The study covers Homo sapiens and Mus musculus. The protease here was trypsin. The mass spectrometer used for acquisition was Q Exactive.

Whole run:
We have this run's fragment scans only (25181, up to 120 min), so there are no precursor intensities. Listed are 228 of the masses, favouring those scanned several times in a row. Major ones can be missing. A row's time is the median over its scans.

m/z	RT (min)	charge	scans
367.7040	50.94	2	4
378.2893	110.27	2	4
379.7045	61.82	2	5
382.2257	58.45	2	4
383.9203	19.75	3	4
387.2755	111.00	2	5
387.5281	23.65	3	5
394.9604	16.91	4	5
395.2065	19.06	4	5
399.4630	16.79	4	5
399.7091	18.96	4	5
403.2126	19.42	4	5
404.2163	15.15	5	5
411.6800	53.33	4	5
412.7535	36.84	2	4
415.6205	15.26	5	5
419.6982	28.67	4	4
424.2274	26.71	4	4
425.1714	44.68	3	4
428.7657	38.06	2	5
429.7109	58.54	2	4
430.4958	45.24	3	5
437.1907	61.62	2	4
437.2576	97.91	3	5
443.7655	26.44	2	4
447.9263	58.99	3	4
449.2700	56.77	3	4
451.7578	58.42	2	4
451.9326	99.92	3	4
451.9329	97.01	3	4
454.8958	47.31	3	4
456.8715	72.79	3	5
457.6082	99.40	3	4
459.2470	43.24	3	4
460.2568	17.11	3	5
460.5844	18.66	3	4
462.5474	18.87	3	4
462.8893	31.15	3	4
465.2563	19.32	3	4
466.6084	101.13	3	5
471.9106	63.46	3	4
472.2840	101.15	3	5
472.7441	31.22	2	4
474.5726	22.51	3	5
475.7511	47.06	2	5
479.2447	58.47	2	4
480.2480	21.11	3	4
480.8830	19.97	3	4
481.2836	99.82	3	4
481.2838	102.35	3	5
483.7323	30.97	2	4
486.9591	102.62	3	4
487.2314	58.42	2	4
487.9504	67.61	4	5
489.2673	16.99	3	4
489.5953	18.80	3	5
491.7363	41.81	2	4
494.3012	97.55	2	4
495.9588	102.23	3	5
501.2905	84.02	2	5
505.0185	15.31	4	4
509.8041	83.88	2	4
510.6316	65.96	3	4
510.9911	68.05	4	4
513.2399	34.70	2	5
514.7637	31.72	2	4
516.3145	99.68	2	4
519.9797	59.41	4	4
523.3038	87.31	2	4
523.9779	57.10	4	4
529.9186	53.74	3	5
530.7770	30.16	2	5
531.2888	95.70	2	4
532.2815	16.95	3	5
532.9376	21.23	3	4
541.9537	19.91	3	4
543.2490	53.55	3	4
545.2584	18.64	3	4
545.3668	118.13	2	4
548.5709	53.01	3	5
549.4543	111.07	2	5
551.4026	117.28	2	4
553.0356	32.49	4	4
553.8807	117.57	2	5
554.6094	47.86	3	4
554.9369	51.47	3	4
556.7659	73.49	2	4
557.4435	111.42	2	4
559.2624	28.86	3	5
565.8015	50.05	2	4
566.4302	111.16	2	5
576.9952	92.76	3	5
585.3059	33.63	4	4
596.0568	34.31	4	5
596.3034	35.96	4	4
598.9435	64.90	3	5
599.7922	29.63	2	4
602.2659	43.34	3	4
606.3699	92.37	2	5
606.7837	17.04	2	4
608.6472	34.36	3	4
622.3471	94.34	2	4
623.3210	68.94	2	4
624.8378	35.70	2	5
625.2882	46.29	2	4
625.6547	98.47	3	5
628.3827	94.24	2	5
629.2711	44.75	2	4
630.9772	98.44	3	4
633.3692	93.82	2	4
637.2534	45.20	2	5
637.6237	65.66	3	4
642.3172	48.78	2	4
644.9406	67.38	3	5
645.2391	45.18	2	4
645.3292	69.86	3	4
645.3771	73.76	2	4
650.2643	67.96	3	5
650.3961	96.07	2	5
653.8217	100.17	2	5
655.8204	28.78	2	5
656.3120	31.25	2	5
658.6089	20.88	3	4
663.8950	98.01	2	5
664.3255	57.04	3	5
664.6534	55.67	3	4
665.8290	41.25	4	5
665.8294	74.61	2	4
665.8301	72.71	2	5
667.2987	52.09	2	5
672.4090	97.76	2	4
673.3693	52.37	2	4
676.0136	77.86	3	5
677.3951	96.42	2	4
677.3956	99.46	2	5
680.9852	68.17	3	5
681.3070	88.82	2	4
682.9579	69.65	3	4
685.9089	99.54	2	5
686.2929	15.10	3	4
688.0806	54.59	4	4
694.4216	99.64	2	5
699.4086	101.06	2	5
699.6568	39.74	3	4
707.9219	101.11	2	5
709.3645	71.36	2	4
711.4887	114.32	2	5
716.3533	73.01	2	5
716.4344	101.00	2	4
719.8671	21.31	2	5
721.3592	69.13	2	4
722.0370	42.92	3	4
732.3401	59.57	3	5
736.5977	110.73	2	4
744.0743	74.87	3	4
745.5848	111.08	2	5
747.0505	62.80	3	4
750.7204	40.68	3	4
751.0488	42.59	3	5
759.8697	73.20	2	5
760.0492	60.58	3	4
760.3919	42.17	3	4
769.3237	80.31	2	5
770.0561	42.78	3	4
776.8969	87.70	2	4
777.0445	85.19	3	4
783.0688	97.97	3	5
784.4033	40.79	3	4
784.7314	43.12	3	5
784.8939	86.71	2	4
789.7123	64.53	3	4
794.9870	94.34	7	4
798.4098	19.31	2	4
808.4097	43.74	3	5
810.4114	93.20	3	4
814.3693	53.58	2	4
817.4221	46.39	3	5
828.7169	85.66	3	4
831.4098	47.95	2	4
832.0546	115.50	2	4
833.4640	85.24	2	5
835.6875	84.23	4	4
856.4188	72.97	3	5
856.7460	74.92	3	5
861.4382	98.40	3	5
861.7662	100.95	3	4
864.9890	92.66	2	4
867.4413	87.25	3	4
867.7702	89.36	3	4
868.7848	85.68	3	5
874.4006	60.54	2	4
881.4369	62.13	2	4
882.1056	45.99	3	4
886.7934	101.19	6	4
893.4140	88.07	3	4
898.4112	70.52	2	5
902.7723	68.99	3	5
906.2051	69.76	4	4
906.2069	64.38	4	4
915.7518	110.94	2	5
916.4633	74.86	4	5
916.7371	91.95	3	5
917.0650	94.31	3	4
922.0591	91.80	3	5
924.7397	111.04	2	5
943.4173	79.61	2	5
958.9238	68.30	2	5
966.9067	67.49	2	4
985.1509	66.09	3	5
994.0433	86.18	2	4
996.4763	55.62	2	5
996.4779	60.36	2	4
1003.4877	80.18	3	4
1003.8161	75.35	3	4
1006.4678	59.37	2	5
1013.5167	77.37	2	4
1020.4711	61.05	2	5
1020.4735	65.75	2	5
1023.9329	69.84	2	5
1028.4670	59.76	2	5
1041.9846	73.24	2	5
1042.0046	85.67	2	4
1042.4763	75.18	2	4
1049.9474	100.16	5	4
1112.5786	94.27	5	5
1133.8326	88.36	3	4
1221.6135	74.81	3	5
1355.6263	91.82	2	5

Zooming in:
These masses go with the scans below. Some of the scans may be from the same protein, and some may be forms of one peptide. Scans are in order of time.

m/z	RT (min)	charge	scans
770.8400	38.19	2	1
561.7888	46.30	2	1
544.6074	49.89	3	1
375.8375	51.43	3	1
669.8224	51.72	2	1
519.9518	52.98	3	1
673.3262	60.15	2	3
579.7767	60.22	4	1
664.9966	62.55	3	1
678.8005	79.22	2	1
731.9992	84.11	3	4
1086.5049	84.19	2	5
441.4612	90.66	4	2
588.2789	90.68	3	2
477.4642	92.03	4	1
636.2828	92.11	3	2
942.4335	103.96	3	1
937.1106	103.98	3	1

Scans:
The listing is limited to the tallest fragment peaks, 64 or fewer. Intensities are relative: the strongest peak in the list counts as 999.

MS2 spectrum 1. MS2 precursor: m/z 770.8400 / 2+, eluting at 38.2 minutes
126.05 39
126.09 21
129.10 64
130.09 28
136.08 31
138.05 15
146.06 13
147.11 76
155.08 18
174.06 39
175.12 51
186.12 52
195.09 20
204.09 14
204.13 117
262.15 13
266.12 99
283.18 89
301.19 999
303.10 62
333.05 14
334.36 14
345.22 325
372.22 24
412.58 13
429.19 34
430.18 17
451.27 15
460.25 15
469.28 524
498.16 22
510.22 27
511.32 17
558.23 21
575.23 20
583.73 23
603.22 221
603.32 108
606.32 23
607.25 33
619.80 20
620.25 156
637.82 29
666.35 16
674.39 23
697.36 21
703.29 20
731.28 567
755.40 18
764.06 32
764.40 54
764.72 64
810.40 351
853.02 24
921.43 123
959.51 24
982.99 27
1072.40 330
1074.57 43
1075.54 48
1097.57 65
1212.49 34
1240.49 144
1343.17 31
Likeliest peptide: (ac)-MEYHQPEDPAPGK
Confidence: 0.99
Protein: Ubiquitin carboxyl-terminal hydrolase MINDY-1 (MINDY1, Q8N5J2)
Matched peaks:
y1-H2O: 129.10
y1-NH3: 130.09
immonium Y: 136.08
a1: 146.06
y1: 147.11
internal PG: 155.08
b1: 174.06
y2-H2O: 186.12
y2: 204.13
internal HQ: 266.12
y3-H2O: 283.18
y3: 301.19
b2: 303.10
y4: 372.22
internal YHQ: 429.19
y5: 469.28
internal PEDPA: 510.22
internal EYHQ: 558.23
a4: 575.23
b4: 603.22
y11²⁺: 619.80
a5: 703.29
b5: 731.28
y8: 810.40
y9-NH3: 921.43
b8: 1072.40
a10: 1212.49
b10: 1240.49

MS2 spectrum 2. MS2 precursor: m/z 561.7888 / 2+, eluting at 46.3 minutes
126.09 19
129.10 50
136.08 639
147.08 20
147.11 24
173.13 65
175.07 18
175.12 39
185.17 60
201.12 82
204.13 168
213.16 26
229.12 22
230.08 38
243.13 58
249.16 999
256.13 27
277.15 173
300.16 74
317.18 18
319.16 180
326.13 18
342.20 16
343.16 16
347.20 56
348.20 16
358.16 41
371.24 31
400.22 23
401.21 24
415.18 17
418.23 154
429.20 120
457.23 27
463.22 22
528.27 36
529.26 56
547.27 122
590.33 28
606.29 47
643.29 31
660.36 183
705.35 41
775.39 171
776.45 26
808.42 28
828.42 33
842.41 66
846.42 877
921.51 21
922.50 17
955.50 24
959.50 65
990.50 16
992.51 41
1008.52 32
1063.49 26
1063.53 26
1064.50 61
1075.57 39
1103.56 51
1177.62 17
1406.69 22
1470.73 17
Likeliest peptide: YIADIEVDGK
Confidence: 0.99
Protein: Rho-related GTP-binding protein RhoC (RHOC, P08134)
Matched peaks:
y1-H2O: 129.10
immonium Y: 136.08
y1: 147.11
internal DI-CO: 201.12
y2: 204.13
internal DI: 229.12
internal IE: 243.13
a2: 249.16
b2: 277.15
internal IAD: 300.16
y3: 319.16
internal IEV: 342.20
internal DIE: 358.16
y4-H2O: 400.22
y4: 418.23
internal ADIE: 429.20
internal DIEV: 457.23
b4: 463.22
y5-H2O: 529.26
y5: 547.27
y6: 660.36
b6: 705.35
y7: 775.39
y8-H2O: 828.42
y8: 846.42
y9: 959.50

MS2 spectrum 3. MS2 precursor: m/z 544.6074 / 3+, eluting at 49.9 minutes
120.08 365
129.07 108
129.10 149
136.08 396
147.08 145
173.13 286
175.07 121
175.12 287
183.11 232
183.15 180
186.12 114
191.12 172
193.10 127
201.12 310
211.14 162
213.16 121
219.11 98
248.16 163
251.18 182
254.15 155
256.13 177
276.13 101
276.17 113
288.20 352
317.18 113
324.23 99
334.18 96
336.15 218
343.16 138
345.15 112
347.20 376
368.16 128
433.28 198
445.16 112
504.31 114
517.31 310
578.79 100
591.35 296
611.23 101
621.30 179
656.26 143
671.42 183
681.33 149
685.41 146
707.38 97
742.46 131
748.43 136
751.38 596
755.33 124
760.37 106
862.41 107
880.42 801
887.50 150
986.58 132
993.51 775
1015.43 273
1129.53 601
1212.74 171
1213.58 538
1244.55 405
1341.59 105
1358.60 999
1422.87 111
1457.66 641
Likeliest peptide: ISAFGYLEC(cam)SAK(cam)TK
Confidence: 0.90
Protein: Rho-related GTP-binding protein RhoC (RHOC, P08134)
Matched peaks:
y1-H2O: 129.10
immonium Y: 136.08
a2: 173.13
b2-H2O: 183.11
b2: 201.12
y2: 248.16
b3-H2O: 254.15
internal AFG: 276.13
internal GYL: 334.18
internal FGY: 368.16
y3: 433.28
y4: 504.31
y9²⁺: 578.79
y5: 591.35
b6-H2O: 621.30
y6: 751.38
y7-H2O: 862.41
y7: 880.42
y8: 993.51
y10: 1213.58

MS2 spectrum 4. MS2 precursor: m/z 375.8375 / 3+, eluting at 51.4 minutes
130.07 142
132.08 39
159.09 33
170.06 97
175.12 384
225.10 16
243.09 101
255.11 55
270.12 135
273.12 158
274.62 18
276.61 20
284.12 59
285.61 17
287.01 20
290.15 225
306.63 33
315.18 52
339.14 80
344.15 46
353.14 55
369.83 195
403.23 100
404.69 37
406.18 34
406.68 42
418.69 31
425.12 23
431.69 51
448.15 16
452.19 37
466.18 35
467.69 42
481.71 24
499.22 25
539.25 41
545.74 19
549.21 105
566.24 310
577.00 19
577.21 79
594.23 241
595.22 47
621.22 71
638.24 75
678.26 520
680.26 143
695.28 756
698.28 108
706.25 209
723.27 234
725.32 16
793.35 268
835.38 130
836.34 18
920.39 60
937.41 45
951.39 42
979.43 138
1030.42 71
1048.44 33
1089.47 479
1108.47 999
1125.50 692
Likeliest peptide: QWLQEIDR plus a calcium ion in place of two protons (+37.947 Da), site not determined
Confidence: 0.90
Protein: Ras-related protein Rab-1B (RAB1B, Q9H0U4) (or a close relative)
Matched peaks:
immonium W: 159.09
y1: 175.12
y2-NH3: 273.12
y4-H2O²⁺: 276.61
y4²⁺: 285.61
y2: 290.15
precursor-H2O³⁺: 369.83
y3: 403.23
y6²⁺: 406.18
y7²⁺: 499.22
y5-H2O: 680.26
a5: 695.28
y5: 698.28
b5-NH3: 706.25
b5: 723.27
y6-H2O: 793.35
b7: 951.39
y7-H2O: 979.43
precursor: 1125.50

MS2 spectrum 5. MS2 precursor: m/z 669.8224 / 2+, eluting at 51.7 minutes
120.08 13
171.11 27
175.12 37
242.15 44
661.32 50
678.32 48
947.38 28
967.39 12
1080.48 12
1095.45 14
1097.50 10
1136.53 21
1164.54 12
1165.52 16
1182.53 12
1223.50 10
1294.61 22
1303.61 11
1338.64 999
Likeliest peptide: LQIWDTAGQER with a sodium ion in place of a proton (+21.982 Da); the site is not settled
Confidence: 0.30
Alternative assignments: LQLWDTAGQER + a sodium ion in place of a proton (+21.982 Da) (site open) - 0.10; something else - 0.60
Mass alone cannot separate the I and L versions.
Protein: Ras-related protein Rab-1B (RAB1B, Q9H0U4) (or a close relative), if the peptide is right
Matched peaks for the leading candidate:
y1: 175.12
b2: 242.15
y6: 661.32
b5: 678.32
y8-NH3: 967.39
y9-NH3: 1080.48
y9: 1097.50
a10: 1136.53
b10: 1164.54
precursor: 1338.64

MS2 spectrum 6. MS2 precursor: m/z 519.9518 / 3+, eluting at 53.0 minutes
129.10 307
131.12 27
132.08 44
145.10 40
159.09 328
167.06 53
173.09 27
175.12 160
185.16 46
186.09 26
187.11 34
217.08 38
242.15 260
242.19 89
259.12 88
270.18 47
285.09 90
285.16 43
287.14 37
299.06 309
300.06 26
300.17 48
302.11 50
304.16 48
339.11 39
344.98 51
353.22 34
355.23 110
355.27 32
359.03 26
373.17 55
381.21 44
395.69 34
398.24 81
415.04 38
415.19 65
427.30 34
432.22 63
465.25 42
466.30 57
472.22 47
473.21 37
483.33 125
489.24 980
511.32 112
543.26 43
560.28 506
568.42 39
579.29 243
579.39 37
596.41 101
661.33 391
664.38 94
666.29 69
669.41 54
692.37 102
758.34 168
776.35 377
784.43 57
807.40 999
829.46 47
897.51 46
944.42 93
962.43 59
Likeliest peptide: IKLQIWDTAGQER
Confidence: 0.40
Alternative assignments: IKLQLWDTAGQER - 0.40; IKIQLWDTAGQER - 0.15
Mass alone cannot separate the I and L versions.
Protein: Ras-related protein Rab-1B (RAB1B, Q9H0U4) (or a close relative)
Matched peaks for the leading candidate:
internal TA-CO: 145.10
immonium W: 159.09
internal TA: 173.09
y1: 175.12
internal GQ: 186.09
internal DT: 217.08
internal LQ: 242.15
b2: 242.19
y2-NH3: 287.14
internal IW: 300.17
internal WD: 302.11
y2: 304.16
internal LQI: 355.23
b3: 355.27
y3-NH3: 415.19
y3: 432.22
b4-NH3: 466.30
y4-NH3: 472.22
b4: 483.33
y4: 489.24
y5-NH3: 543.26
y5: 560.28
a5: 568.42
b5-NH3: 579.39
b5: 596.41
y6: 661.33
b12²⁺: 692.37
y7-H2O: 758.34
y7: 776.35
b7: 897.51
y8-H2O: 944.42
y8: 962.43

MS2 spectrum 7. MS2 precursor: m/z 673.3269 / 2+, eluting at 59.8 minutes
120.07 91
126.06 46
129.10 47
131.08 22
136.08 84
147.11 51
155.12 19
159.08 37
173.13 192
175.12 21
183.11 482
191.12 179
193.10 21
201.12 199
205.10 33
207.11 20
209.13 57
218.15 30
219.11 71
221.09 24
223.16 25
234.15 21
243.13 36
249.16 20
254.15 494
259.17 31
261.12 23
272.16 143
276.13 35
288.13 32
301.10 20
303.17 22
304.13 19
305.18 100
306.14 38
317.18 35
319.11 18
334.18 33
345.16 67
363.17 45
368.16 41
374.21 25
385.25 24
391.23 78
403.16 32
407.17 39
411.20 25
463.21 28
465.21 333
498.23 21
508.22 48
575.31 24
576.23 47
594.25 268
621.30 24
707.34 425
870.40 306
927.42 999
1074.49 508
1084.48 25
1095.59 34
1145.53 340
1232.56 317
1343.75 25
Against scan 3, this peptide measures about 286.16 Da lighter. Shared peaks include that scan's b2. Moved by the same mass: scan 3's y3 to 147.11 (y1 here), y4 to 218.15 (y2 here), y5 to 305.18 (y3 here), y6 to 465.21 (y4 here), y7 to 594.25 (y5 here).
Likeliest peptide: ISAFGYLEC(cam)SAK
Confidence: 0.99
Protein: Rho-related GTP-binding protein RhoC (RHOC, P08134)
Matched peaks:
y1-H2O: 129.10
internal SA-CO: 131.08
immonium Y: 136.08
y1: 147.11
internal SA: 159.08
a2: 173.13
b2-H2O: 183.11
internal AF-CO: 191.12
internal GY-CO: 193.10
b2: 201.12
internal FG: 205.10
y2: 218.15
internal AF: 219.11
internal GY: 221.09
internal LE: 243.13
b3-H2O: 254.15
b3: 272.16
internal AFG: 276.13
internal SAF-H2O: 288.13
internal C(cam)SA-H2O: 301.10
y3: 305.18
internal SAF: 306.14
internal C(cam)SA: 319.11
internal GYL: 334.18
internal SAFG: 363.17
internal FGY: 368.16
y4: 465.21
y5: 594.25
y6: 707.34
y7: 870.40
y8: 927.42
y9: 1074.49
y10: 1145.53
y11: 1232.56

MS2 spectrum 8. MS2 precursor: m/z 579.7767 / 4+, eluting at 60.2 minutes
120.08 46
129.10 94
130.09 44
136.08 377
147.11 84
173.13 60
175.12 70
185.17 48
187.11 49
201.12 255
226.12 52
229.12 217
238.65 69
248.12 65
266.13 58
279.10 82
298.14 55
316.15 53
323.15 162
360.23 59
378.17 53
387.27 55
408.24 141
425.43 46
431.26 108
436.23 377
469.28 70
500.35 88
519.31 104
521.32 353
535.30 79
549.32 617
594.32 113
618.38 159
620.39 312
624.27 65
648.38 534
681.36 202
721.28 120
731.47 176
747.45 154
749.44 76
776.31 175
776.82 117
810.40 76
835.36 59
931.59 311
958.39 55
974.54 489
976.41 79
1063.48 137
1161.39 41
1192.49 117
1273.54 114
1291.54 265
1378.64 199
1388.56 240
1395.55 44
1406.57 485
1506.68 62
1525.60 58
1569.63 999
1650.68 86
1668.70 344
Likeliest peptide: GAHGIIVVYDVTDQESYANVK with a calcium ion in place of two protons (+37.947 Da); the site is not settled
Confidence: 0.90
Protein: Ras-related protein Rab-1B (RAB1B, Q9H0U4)
Matched peaks:
y1-H2O: 129.10
y1-NH3: 130.09
immonium Y: 136.08
y1: 147.11
internal VT-CO: 173.13
internal VT: 201.12
b3-H2O: 248.12
b3: 266.13
internal YD: 279.10
internal DVT-H2O: 298.14
internal DVT: 316.15
b4: 323.15
y3: 360.23
internal VYD: 378.17
a5: 408.24
y4: 431.26
b5: 436.23
a6: 521.32
b6: 549.32
y5: 594.32
a7: 620.39
b7: 648.38
y6: 681.36
b8: 747.45
y13-NH3²⁺: 776.82
y7: 810.40
y10: 1192.49
y11-H2O: 1273.54
y11: 1291.54
b13: 1378.64
y12-H2O: 1388.56
y12: 1406.57
b14: 1506.68
y13: 1569.63
y14-H2O: 1650.68
y14: 1668.70

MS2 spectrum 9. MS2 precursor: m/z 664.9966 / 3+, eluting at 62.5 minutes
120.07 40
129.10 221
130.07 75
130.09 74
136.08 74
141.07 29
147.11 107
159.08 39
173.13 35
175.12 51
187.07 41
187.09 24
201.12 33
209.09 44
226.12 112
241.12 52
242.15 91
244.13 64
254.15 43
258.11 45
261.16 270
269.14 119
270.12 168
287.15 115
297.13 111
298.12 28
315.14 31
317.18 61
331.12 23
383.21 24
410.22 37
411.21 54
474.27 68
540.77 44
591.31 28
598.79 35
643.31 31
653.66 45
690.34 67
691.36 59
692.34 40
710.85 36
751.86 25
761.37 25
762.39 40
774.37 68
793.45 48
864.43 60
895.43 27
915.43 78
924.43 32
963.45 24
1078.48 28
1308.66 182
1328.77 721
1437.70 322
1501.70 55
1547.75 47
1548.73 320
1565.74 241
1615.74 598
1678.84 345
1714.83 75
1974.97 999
Likeliest peptide: QWLQEIDRYASENVNK
Confidence: 0.99
Protein: Ras-related protein Rab-1B (RAB1B, Q9H0U4) (or a close relative)
Matched peaks:
y1-H2O: 129.10
y1-NH3: 130.09
immonium Y: 136.08
internal AS-H2O: 141.07
y1: 147.11
internal AS: 159.08
internal LQ: 242.15
y2-NH3: 244.13
internal QE: 258.11
y2: 261.16
a2: 287.15
b2-H2O: 297.13
b2-NH3: 298.12
b2: 315.14
internal SEN: 331.12
b3-H2O: 410.22
b3-NH3: 411.21
y4: 474.27
y9²⁺: 540.77
y6: 690.34
y12-NH3²⁺: 710.85
b12-NH3²⁺: 751.86
y7: 761.37
y13-H2O²⁺: 774.37
b7-H2O: 895.43
b15-NH3²⁺: 915.43
y8: 924.43
y11: 1308.66
y12: 1437.70
b12-H2O: 1501.70
y13-H2O: 1547.75
y13-NH3: 1548.73
y13: 1565.74
b13-H2O: 1615.74
y14: 1678.84
b14-H2O: 1714.83

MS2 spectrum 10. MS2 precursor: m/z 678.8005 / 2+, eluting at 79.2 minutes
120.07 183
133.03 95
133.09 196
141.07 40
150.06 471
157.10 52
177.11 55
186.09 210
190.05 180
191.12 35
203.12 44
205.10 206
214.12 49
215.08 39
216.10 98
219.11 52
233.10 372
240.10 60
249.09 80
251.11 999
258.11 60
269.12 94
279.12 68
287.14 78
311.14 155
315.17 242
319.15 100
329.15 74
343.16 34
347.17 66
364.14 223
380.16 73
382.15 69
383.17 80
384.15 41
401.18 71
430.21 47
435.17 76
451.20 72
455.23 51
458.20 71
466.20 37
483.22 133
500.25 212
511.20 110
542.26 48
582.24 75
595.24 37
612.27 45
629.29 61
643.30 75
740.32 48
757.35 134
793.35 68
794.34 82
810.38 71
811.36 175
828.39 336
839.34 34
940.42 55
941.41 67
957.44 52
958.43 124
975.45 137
Likeliest peptide: NATNVEQAFMTM
Confidence: 0.99
Protein: Ras-related protein Rab-1B (RAB1B, Q9H0U4) (or a close relative)
Matched peaks:
y1: 150.06
b2: 186.09
internal AF-CO: 191.12
internal NV: 214.12
internal TN: 216.10
internal AF: 219.11
y2-H2O: 233.10
internal EQ-H2O: 240.10
y2: 251.11
internal EQ: 258.11
b3-H2O: 269.12
internal FM: 279.12
b3: 287.14
internal EQA-H2O: 311.14
internal TNV: 315.17
internal EQA: 329.15
internal NVE: 343.16
internal QAF: 347.17
y3-H2O: 364.14
internal FMT: 380.16
y3: 382.15
b4-H2O: 383.17
b4-NH3: 384.15
b4: 401.18
internal AFMT: 451.20
b5-NH3: 483.22
b5: 500.25
y4-H2O: 511.20
y5-H2O: 582.24
b6-NH3: 612.27
b6: 629.29
b7-NH3: 740.32
b7: 757.35
b8-H2O: 810.38
b8-NH3: 811.36
b8: 828.39
y7-H2O: 839.34
b9-H2O: 957.44
b9-NH3: 958.43
b9: 975.45

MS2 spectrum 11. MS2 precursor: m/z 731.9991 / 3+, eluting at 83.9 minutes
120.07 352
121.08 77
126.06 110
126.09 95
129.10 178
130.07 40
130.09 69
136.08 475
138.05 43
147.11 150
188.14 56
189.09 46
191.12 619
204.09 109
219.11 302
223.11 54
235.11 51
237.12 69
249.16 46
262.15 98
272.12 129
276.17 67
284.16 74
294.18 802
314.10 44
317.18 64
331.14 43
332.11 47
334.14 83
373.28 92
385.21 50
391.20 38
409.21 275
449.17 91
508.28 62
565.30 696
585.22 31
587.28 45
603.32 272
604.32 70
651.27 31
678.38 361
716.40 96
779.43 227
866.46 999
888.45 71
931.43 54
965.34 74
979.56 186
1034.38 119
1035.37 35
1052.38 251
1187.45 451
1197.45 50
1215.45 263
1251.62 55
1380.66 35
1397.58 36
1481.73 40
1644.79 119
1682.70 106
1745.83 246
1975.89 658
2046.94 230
Likeliest peptide: FADDTYTESYISTIGVDFK plus a sodium ion in place of a proton (+21.982 Da), site not determined
Confidence: 0.90
Protein: Ras-related protein Rab-1B (RAB1B, Q9H0U4) (or a close relative)
Matched peaks:
y1-H2O: 129.10
y1-NH3: 130.09
immonium Y: 136.08
y1: 147.11
internal ST: 189.09
a2: 191.12
b2: 219.11
internal GVD: 272.12
y2-H2O: 276.17
y2: 294.18
internal DDT-H2O: 314.10
internal DDT: 332.11
b3: 334.14
internal IGVD: 385.21
y3-H2O: 391.20
y3: 409.21
b4: 449.17
y4: 508.28
y5: 565.30
y6: 678.38
y7: 779.43
y8: 866.46
b9-H2O: 1034.38
b9: 1052.38
a10: 1187.45
b10-H2O: 1197.45
b10: 1215.45
y12: 1380.66
y13: 1481.73
y14: 1644.79
y15: 1745.83
y17: 1975.89

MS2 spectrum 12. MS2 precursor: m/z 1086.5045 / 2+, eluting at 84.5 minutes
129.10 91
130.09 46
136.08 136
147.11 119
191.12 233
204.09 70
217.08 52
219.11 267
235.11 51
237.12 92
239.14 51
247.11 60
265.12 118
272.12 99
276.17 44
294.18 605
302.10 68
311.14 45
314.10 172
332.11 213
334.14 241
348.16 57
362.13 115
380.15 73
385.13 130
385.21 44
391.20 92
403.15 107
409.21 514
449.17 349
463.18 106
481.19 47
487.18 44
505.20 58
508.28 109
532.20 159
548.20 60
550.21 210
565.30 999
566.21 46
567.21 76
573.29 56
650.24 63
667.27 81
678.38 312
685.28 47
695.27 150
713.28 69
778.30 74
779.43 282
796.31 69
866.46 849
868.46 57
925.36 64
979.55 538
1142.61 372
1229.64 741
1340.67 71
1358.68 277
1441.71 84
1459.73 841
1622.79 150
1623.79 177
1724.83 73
Relative to scan 11, the neutral mass is about 21.98 Da lighter. Shared peaks include scan 11's y1, y2, y3, y4, y5, y6, y7 and y8. Moved by the same mass: that scan's y12 to 1358.68, y13 to 1459.73, y14 to 1622.79.
Likeliest peptide: FADDTYTESYISTIGVDFK
Confidence: 0.99
Protein: Ras-related protein Rab-1B (RAB1B, Q9H0U4) (or a close relative)
Matched peaks:
y1-H2O: 129.10
y1-NH3: 130.09
immonium Y: 136.08
y1: 147.11
a2: 191.12
internal DT: 217.08
b2: 219.11
internal TY-CO: 237.12
internal TY-H2O: 247.11
internal TY: 265.12
internal GVD: 272.12
y2-H2O: 276.17
y2: 294.18
internal ADD: 302.10
internal DDT-H2O: 314.10
internal DDT: 332.11
b3: 334.14
internal DTY-H2O: 362.13
internal DTY: 380.15
internal IGVD: 385.21
y3-H2O: 391.20
internal ADDT: 403.15
y3: 409.21
b4: 449.17
internal DTYT: 481.19
y4: 508.28
b5-H2O: 532.20
b5: 550.21
y5: 565.30
y6: 678.38
a6: 685.28
b6-H2O: 695.27
b6: 713.28
y7: 779.43
b7-H2O: 796.31
y8: 866.46
b8-H2O: 925.36
y9: 979.55
y10: 1142.61
y11: 1229.64
y12-H2O: 1340.67
y12: 1358.68
y13-H2O: 1441.71
y13: 1459.73
y14: 1622.79
y14 iso1: 1623.79

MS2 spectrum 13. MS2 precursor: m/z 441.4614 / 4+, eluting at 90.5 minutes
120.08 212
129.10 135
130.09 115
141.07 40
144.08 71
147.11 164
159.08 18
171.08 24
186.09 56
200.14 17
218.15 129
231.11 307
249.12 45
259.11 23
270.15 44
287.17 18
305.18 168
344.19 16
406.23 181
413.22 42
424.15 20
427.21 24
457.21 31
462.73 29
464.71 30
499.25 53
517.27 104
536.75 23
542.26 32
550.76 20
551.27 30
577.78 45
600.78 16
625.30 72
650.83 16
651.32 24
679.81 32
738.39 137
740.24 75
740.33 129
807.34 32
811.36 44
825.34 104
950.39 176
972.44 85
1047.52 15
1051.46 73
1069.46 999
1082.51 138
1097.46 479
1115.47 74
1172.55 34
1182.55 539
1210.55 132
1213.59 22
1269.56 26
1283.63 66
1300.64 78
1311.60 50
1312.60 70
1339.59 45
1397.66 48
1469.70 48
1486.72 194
Likeliest peptide: EFADSLGIPFLETSAK, carrying a calcium ion in place of two protons (+37.947 Da) at an undetermined site
Confidence: 0.40
Alternative assignments: something else - 0.60
Protein: Ras-related protein Rab-1B (RAB1B, Q9H0U4) (or a close relative), if the peptide is right
Matched peaks:
y1-H2O: 129.10
y1-NH3: 130.09
y1: 147.11
y2-H2O: 200.14
y2: 218.15
a2: 249.12
b2-H2O: 259.11
y3-H2O: 287.17
y3: 305.18
y4: 406.23
y8-NH3²⁺: 457.21
y10-NH3²⁺: 542.26
y12²⁺: 650.83
y10-H2O: 1082.51
y11: 1213.59
y12-NH3: 1283.63
y12: 1300.64
b12-H2O: 1339.59
y13-H2O: 1397.66
y14-NH3: 1469.70
y14: 1486.72

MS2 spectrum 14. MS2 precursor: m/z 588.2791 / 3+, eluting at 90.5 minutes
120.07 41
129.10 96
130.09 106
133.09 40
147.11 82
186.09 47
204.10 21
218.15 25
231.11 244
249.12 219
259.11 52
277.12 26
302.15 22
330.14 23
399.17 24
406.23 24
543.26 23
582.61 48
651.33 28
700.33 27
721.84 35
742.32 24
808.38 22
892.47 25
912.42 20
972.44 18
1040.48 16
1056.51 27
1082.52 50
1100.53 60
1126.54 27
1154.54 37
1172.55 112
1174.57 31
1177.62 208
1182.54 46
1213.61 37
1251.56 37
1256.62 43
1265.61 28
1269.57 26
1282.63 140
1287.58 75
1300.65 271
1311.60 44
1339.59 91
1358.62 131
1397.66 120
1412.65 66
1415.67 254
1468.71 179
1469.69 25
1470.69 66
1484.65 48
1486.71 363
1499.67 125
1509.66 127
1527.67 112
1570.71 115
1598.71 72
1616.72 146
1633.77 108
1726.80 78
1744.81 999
Likeliest peptide: unidentified

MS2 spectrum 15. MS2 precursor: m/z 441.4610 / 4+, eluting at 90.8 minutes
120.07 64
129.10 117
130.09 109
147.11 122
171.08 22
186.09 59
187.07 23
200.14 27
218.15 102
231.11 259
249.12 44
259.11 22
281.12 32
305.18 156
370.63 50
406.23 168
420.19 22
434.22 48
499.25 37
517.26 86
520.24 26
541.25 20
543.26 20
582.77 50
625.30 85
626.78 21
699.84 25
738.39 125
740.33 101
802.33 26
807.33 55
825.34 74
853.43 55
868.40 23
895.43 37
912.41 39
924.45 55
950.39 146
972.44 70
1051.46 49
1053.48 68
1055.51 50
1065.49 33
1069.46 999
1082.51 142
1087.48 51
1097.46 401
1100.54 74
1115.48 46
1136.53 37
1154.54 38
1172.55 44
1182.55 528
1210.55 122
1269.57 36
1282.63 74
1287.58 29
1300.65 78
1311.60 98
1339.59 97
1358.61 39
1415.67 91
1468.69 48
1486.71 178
Likeliest peptide: none found

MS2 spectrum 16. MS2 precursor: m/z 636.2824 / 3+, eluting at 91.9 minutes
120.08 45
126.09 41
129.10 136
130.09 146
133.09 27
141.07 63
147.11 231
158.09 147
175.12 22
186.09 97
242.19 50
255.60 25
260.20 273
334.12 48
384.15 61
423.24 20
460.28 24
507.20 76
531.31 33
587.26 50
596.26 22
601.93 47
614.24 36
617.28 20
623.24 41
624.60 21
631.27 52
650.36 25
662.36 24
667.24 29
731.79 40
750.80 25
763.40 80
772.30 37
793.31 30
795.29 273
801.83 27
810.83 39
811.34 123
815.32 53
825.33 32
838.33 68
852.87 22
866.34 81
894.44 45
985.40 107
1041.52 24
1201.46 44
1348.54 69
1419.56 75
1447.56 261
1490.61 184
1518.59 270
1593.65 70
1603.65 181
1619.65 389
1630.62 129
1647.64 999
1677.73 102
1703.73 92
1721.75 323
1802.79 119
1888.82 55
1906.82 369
Likeliest peptide: NATNVEQAFMTMAAEIK with a calcium ion in place of two protons (+37.947 Da) (unlocalised)
Confidence: 0.90
Protein: Ras-related protein Rab-1B (RAB1B, Q9H0U4) (or a close relative)
Matched peaks:
y1-H2O: 129.10
y1-NH3: 130.09
y1: 147.11
a2: 158.09
b2: 186.09
y2-H2O: 242.19
y2: 260.20
b4-NH3: 384.15
y4: 460.28
y5: 531.31
y6: 662.36
b6: 667.24
y7: 763.40
b7: 795.29
a8: 838.33
y15-NH3²⁺: 852.87
b8: 866.34
y8: 894.44
y9: 1041.52
b13: 1447.56
a14: 1490.61
b14: 1518.59
a15: 1619.65
b15-NH3: 1630.62
b15: 1647.64
y15-H2O: 1703.73
y15: 1721.75

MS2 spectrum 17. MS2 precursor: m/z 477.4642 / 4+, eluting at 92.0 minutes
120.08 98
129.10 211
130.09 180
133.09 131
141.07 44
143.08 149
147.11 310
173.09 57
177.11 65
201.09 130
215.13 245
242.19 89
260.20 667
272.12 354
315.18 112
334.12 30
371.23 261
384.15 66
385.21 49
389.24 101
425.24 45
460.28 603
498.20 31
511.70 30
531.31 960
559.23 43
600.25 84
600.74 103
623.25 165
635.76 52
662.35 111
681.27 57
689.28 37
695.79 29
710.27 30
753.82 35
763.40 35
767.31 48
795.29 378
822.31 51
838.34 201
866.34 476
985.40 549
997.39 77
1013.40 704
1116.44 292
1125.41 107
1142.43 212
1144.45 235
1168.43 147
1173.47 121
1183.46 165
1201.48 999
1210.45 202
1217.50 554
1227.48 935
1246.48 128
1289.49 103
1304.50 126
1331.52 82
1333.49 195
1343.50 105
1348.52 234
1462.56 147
The same neutral mass as scan 16, in a different charge state and at about the same time. Recurring here: scan 16's b7, y1, y2, y4, y5, y6 and y7.
Likeliest peptide: NATNVEQAFMTMAAEIK with a calcium ion in place of two protons (+37.947 Da) (unlocalised)
Confidence: 0.90
Protein: Ras-related protein Rab-1B (RAB1B, Q9H0U4) (or a close relative)
Matched peaks:
y1-H2O: 129.10
y1-NH3: 130.09
internal AA: 143.08
y1: 147.11
internal AT: 173.09
internal AE: 201.09
y2-H2O: 242.19
y2: 260.20
internal AAE: 272.12
y3-H2O: 371.23
b4-NH3: 384.15
internal AAEI: 385.21
y3: 389.24
y4: 460.28
y5: 531.31
y6: 662.35
y12-NH3²⁺: 695.79
y7: 763.40
b7: 795.29
a9: 985.40
b9: 1013.40
a10: 1116.44
b10: 1144.45
b11-H2O: 1227.48

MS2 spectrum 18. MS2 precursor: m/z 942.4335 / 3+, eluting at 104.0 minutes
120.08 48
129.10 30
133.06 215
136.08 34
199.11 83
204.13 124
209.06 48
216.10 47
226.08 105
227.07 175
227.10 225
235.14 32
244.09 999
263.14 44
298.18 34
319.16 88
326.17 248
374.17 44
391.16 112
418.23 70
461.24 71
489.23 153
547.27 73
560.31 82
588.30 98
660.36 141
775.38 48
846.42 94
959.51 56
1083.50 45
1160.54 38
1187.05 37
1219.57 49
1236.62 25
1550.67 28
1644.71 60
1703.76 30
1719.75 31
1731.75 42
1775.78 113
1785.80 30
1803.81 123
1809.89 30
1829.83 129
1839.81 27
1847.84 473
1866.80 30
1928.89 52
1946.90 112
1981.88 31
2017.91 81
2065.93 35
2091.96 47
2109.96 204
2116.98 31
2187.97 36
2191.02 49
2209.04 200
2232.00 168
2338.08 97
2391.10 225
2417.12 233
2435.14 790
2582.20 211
Compared with scan 2, this peptide measures about 1702.72 Da heavier. Shared peaks include that scan's y2, y3, y4, y5, y6, y7, y8 and y9.
Likeliest peptide: DQFPEVYVPTVFENYIADIEVDGK with a calcium ion in place of two protons (+37.947 Da); the site is not settled
Confidence: 0.90
Protein: Rho-related GTP-binding protein RhoC (RHOC, P08134)
Matched peaks:
y1-H2O: 129.10
immonium Y: 136.08
internal PT: 199.11
y2: 204.13
a2: 216.10
b2-H2O: 226.08
b2-NH3: 227.07
internal PE: 227.10
internal VY-CO: 235.14
b2: 244.09
internal VY: 263.14
internal VPT: 298.18
y3: 319.16
internal PEV: 326.17
internal FPE: 374.17
b3: 391.16
y4: 418.23
internal YVPT: 461.24
internal PEVY: 489.23
y5: 547.27
internal PEVYV: 588.30
y6: 660.36
y7: 775.38
y8: 846.42
y9: 959.51
y20-H2O²⁺: 1160.54
y11: 1236.62
y13: 1550.67
y16-H2O: 1829.83
y16: 1847.84
b15: 1866.80
y17-H2O: 1928.89
y17: 1946.90
y18-H2O: 2091.96
y18: 2109.96
y19-H2O: 2191.02
y19: 2209.04
y20: 2338.08
y21-H2O: 2417.12
y21: 2435.14
y22: 2582.20

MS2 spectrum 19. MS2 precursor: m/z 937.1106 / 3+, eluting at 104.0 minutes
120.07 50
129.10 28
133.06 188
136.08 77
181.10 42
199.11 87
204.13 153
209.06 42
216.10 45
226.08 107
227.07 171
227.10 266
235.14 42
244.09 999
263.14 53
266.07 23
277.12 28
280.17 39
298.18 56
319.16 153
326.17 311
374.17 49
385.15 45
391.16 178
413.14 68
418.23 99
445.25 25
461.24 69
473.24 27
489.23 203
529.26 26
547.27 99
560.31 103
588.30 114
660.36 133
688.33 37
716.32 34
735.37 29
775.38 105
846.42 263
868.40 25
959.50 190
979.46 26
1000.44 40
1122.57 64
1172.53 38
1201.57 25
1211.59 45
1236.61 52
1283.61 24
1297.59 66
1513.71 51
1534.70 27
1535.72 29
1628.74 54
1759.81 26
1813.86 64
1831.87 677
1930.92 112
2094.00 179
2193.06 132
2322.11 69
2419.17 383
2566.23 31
Relative to scan 18, the neutral mass is about 15.97 Da lighter. Shared peaks include that scan's y3, y4, y5, y6, y7, y8, y9 and y11. Moved by the same mass: that scan's y13 to 1534.70, y16 to 1831.87, y18 to 2094.00, y19 to 2193.06, y20 to 2322.11.
Likeliest peptide: DQFPEVYVPTVFENYIADIEVDGK, carrying a sodium ion in place of a proton (+21.982 Da) at an undetermined site
Confidence: 0.90
Protein: Rho-related GTP-binding protein RhoC (RHOC, P08134)
Matched peaks:
y1-H2O: 129.10
immonium Y: 136.08
internal PT-H2O: 181.10
internal PT: 199.11
y2: 204.13
a2: 216.10
b2-H2O: 226.08
b2-NH3: 227.07
internal PE: 227.10
internal VY-CO: 235.14
b2: 244.09
internal VY: 263.14
internal E(na)N: 266.07
internal VPT-H2O: 280.17
internal VPT: 298.18
y3: 319.16
internal PEV: 326.17
internal FPE: 374.17
b3: 391.16
internal FE(na)N: 413.14
y4: 418.23
internal YVPT: 461.24
internal FPEV: 473.24
internal PEVY: 489.23
y5-H2O: 529.26
y5: 547.27
internal PEVYV: 588.30
y6: 660.36
a6: 688.33
b6: 716.32
y7: 775.38
y8: 846.42
y9: 959.50
y10: 1122.57
y21-NH3²⁺: 1201.57
y11: 1236.61
y22²⁺: 1283.61
y13: 1534.70
y13 iso1: 1535.72
y16-H2O: 1813.86
y16: 1831.87
y18: 2094.00
y19: 2193.06
y20: 2322.11
y21: 2419.17
y22: 2566.23

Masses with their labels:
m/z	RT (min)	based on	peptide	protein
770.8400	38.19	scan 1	(ac)-MEYHQPEDPAPGK	MINDY1
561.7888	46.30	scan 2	YIADIEVDGK	RHOC
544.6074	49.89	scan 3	ISAFGYLEC(cam)SAK(cam)TK	RHOC
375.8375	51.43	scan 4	QWLQEIDR with a calcium ion in place of two protons (+37.947 Da); the site is not settled	RAB1B (or a close relative)
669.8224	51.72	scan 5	LQIWDTAGQER and a sodium ion in place of a proton (+21.982 Da), position not fixed by the fragments (only a guess)	RAB1B (or a close relative), if the peptide is right
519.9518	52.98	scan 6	IKLQIWDTAGQER (I or L uncertain)	RAB1B (or a close relative)
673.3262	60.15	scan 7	ISAFGYLEC(cam)SAK	RHOC
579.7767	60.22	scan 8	GAHGIIVVYDVTDQESYANVK and a calcium ion in place of two protons (+37.947 Da), position not fixed by the fragments	RAB1B
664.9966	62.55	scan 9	QWLQEIDRYASENVNK	RAB1B (or a close relative)
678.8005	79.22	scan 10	NATNVEQAFMTM	RAB1B (or a close relative)
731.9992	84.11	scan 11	FADDTYTESYISTIGVDFK plus a sodium ion in place of a proton (+21.982 Da), site not determined	RAB1B (or a close relative)
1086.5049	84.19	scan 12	FADDTYTESYISTIGVDFK	RAB1B (or a close relative)
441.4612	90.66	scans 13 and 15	EFADSLGIPFLETSAK with a calcium ion in place of two protons (+37.947 Da) (unlocalised) (only a guess)	RAB1B (or a close relative), if the peptide is right
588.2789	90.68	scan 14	no label	-
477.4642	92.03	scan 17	NATNVEQAFMTMAAEIK and a calcium ion in place of two protons (+37.947 Da), position not fixed by the fragments	RAB1B (or a close relative)
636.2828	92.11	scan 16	NATNVEQAFMTMAAEIK and a calcium ion in place of two protons (+37.947 Da), position not fixed by the fragments	RAB1B (or a close relative)
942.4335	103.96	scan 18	DQFPEVYVPTVFENYIADIEVDGK, carrying a calcium ion in place of two protons (+37.947 Da) at an undetermined site	RHOC
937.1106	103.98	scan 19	DQFPEVYVPTVFENYIADIEVDGK, carrying a sodium ion in place of a proton (+21.982 Da) at an undetermined site	RHOC

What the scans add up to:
- Scans 2, 3, 7, 18 and 19: 4 peptides of Rho-related GTP-binding protein RhoC (RHOC, P08134). These scans cover residues 28-51 and 151-164 of its 193 residues.
- Scans 4, 6, 8, 9, 10, 11, 12, 16 and 17: 7 peptides of Ras-related protein Rab-1B (RAB1B, Q9H0U4). These scans cover residues 28-46, 57-69, 80-116 and 154-170 of its 201 residues. 6 of the peptides could also come from a close relative. Scans 5 and 13 may belong here too.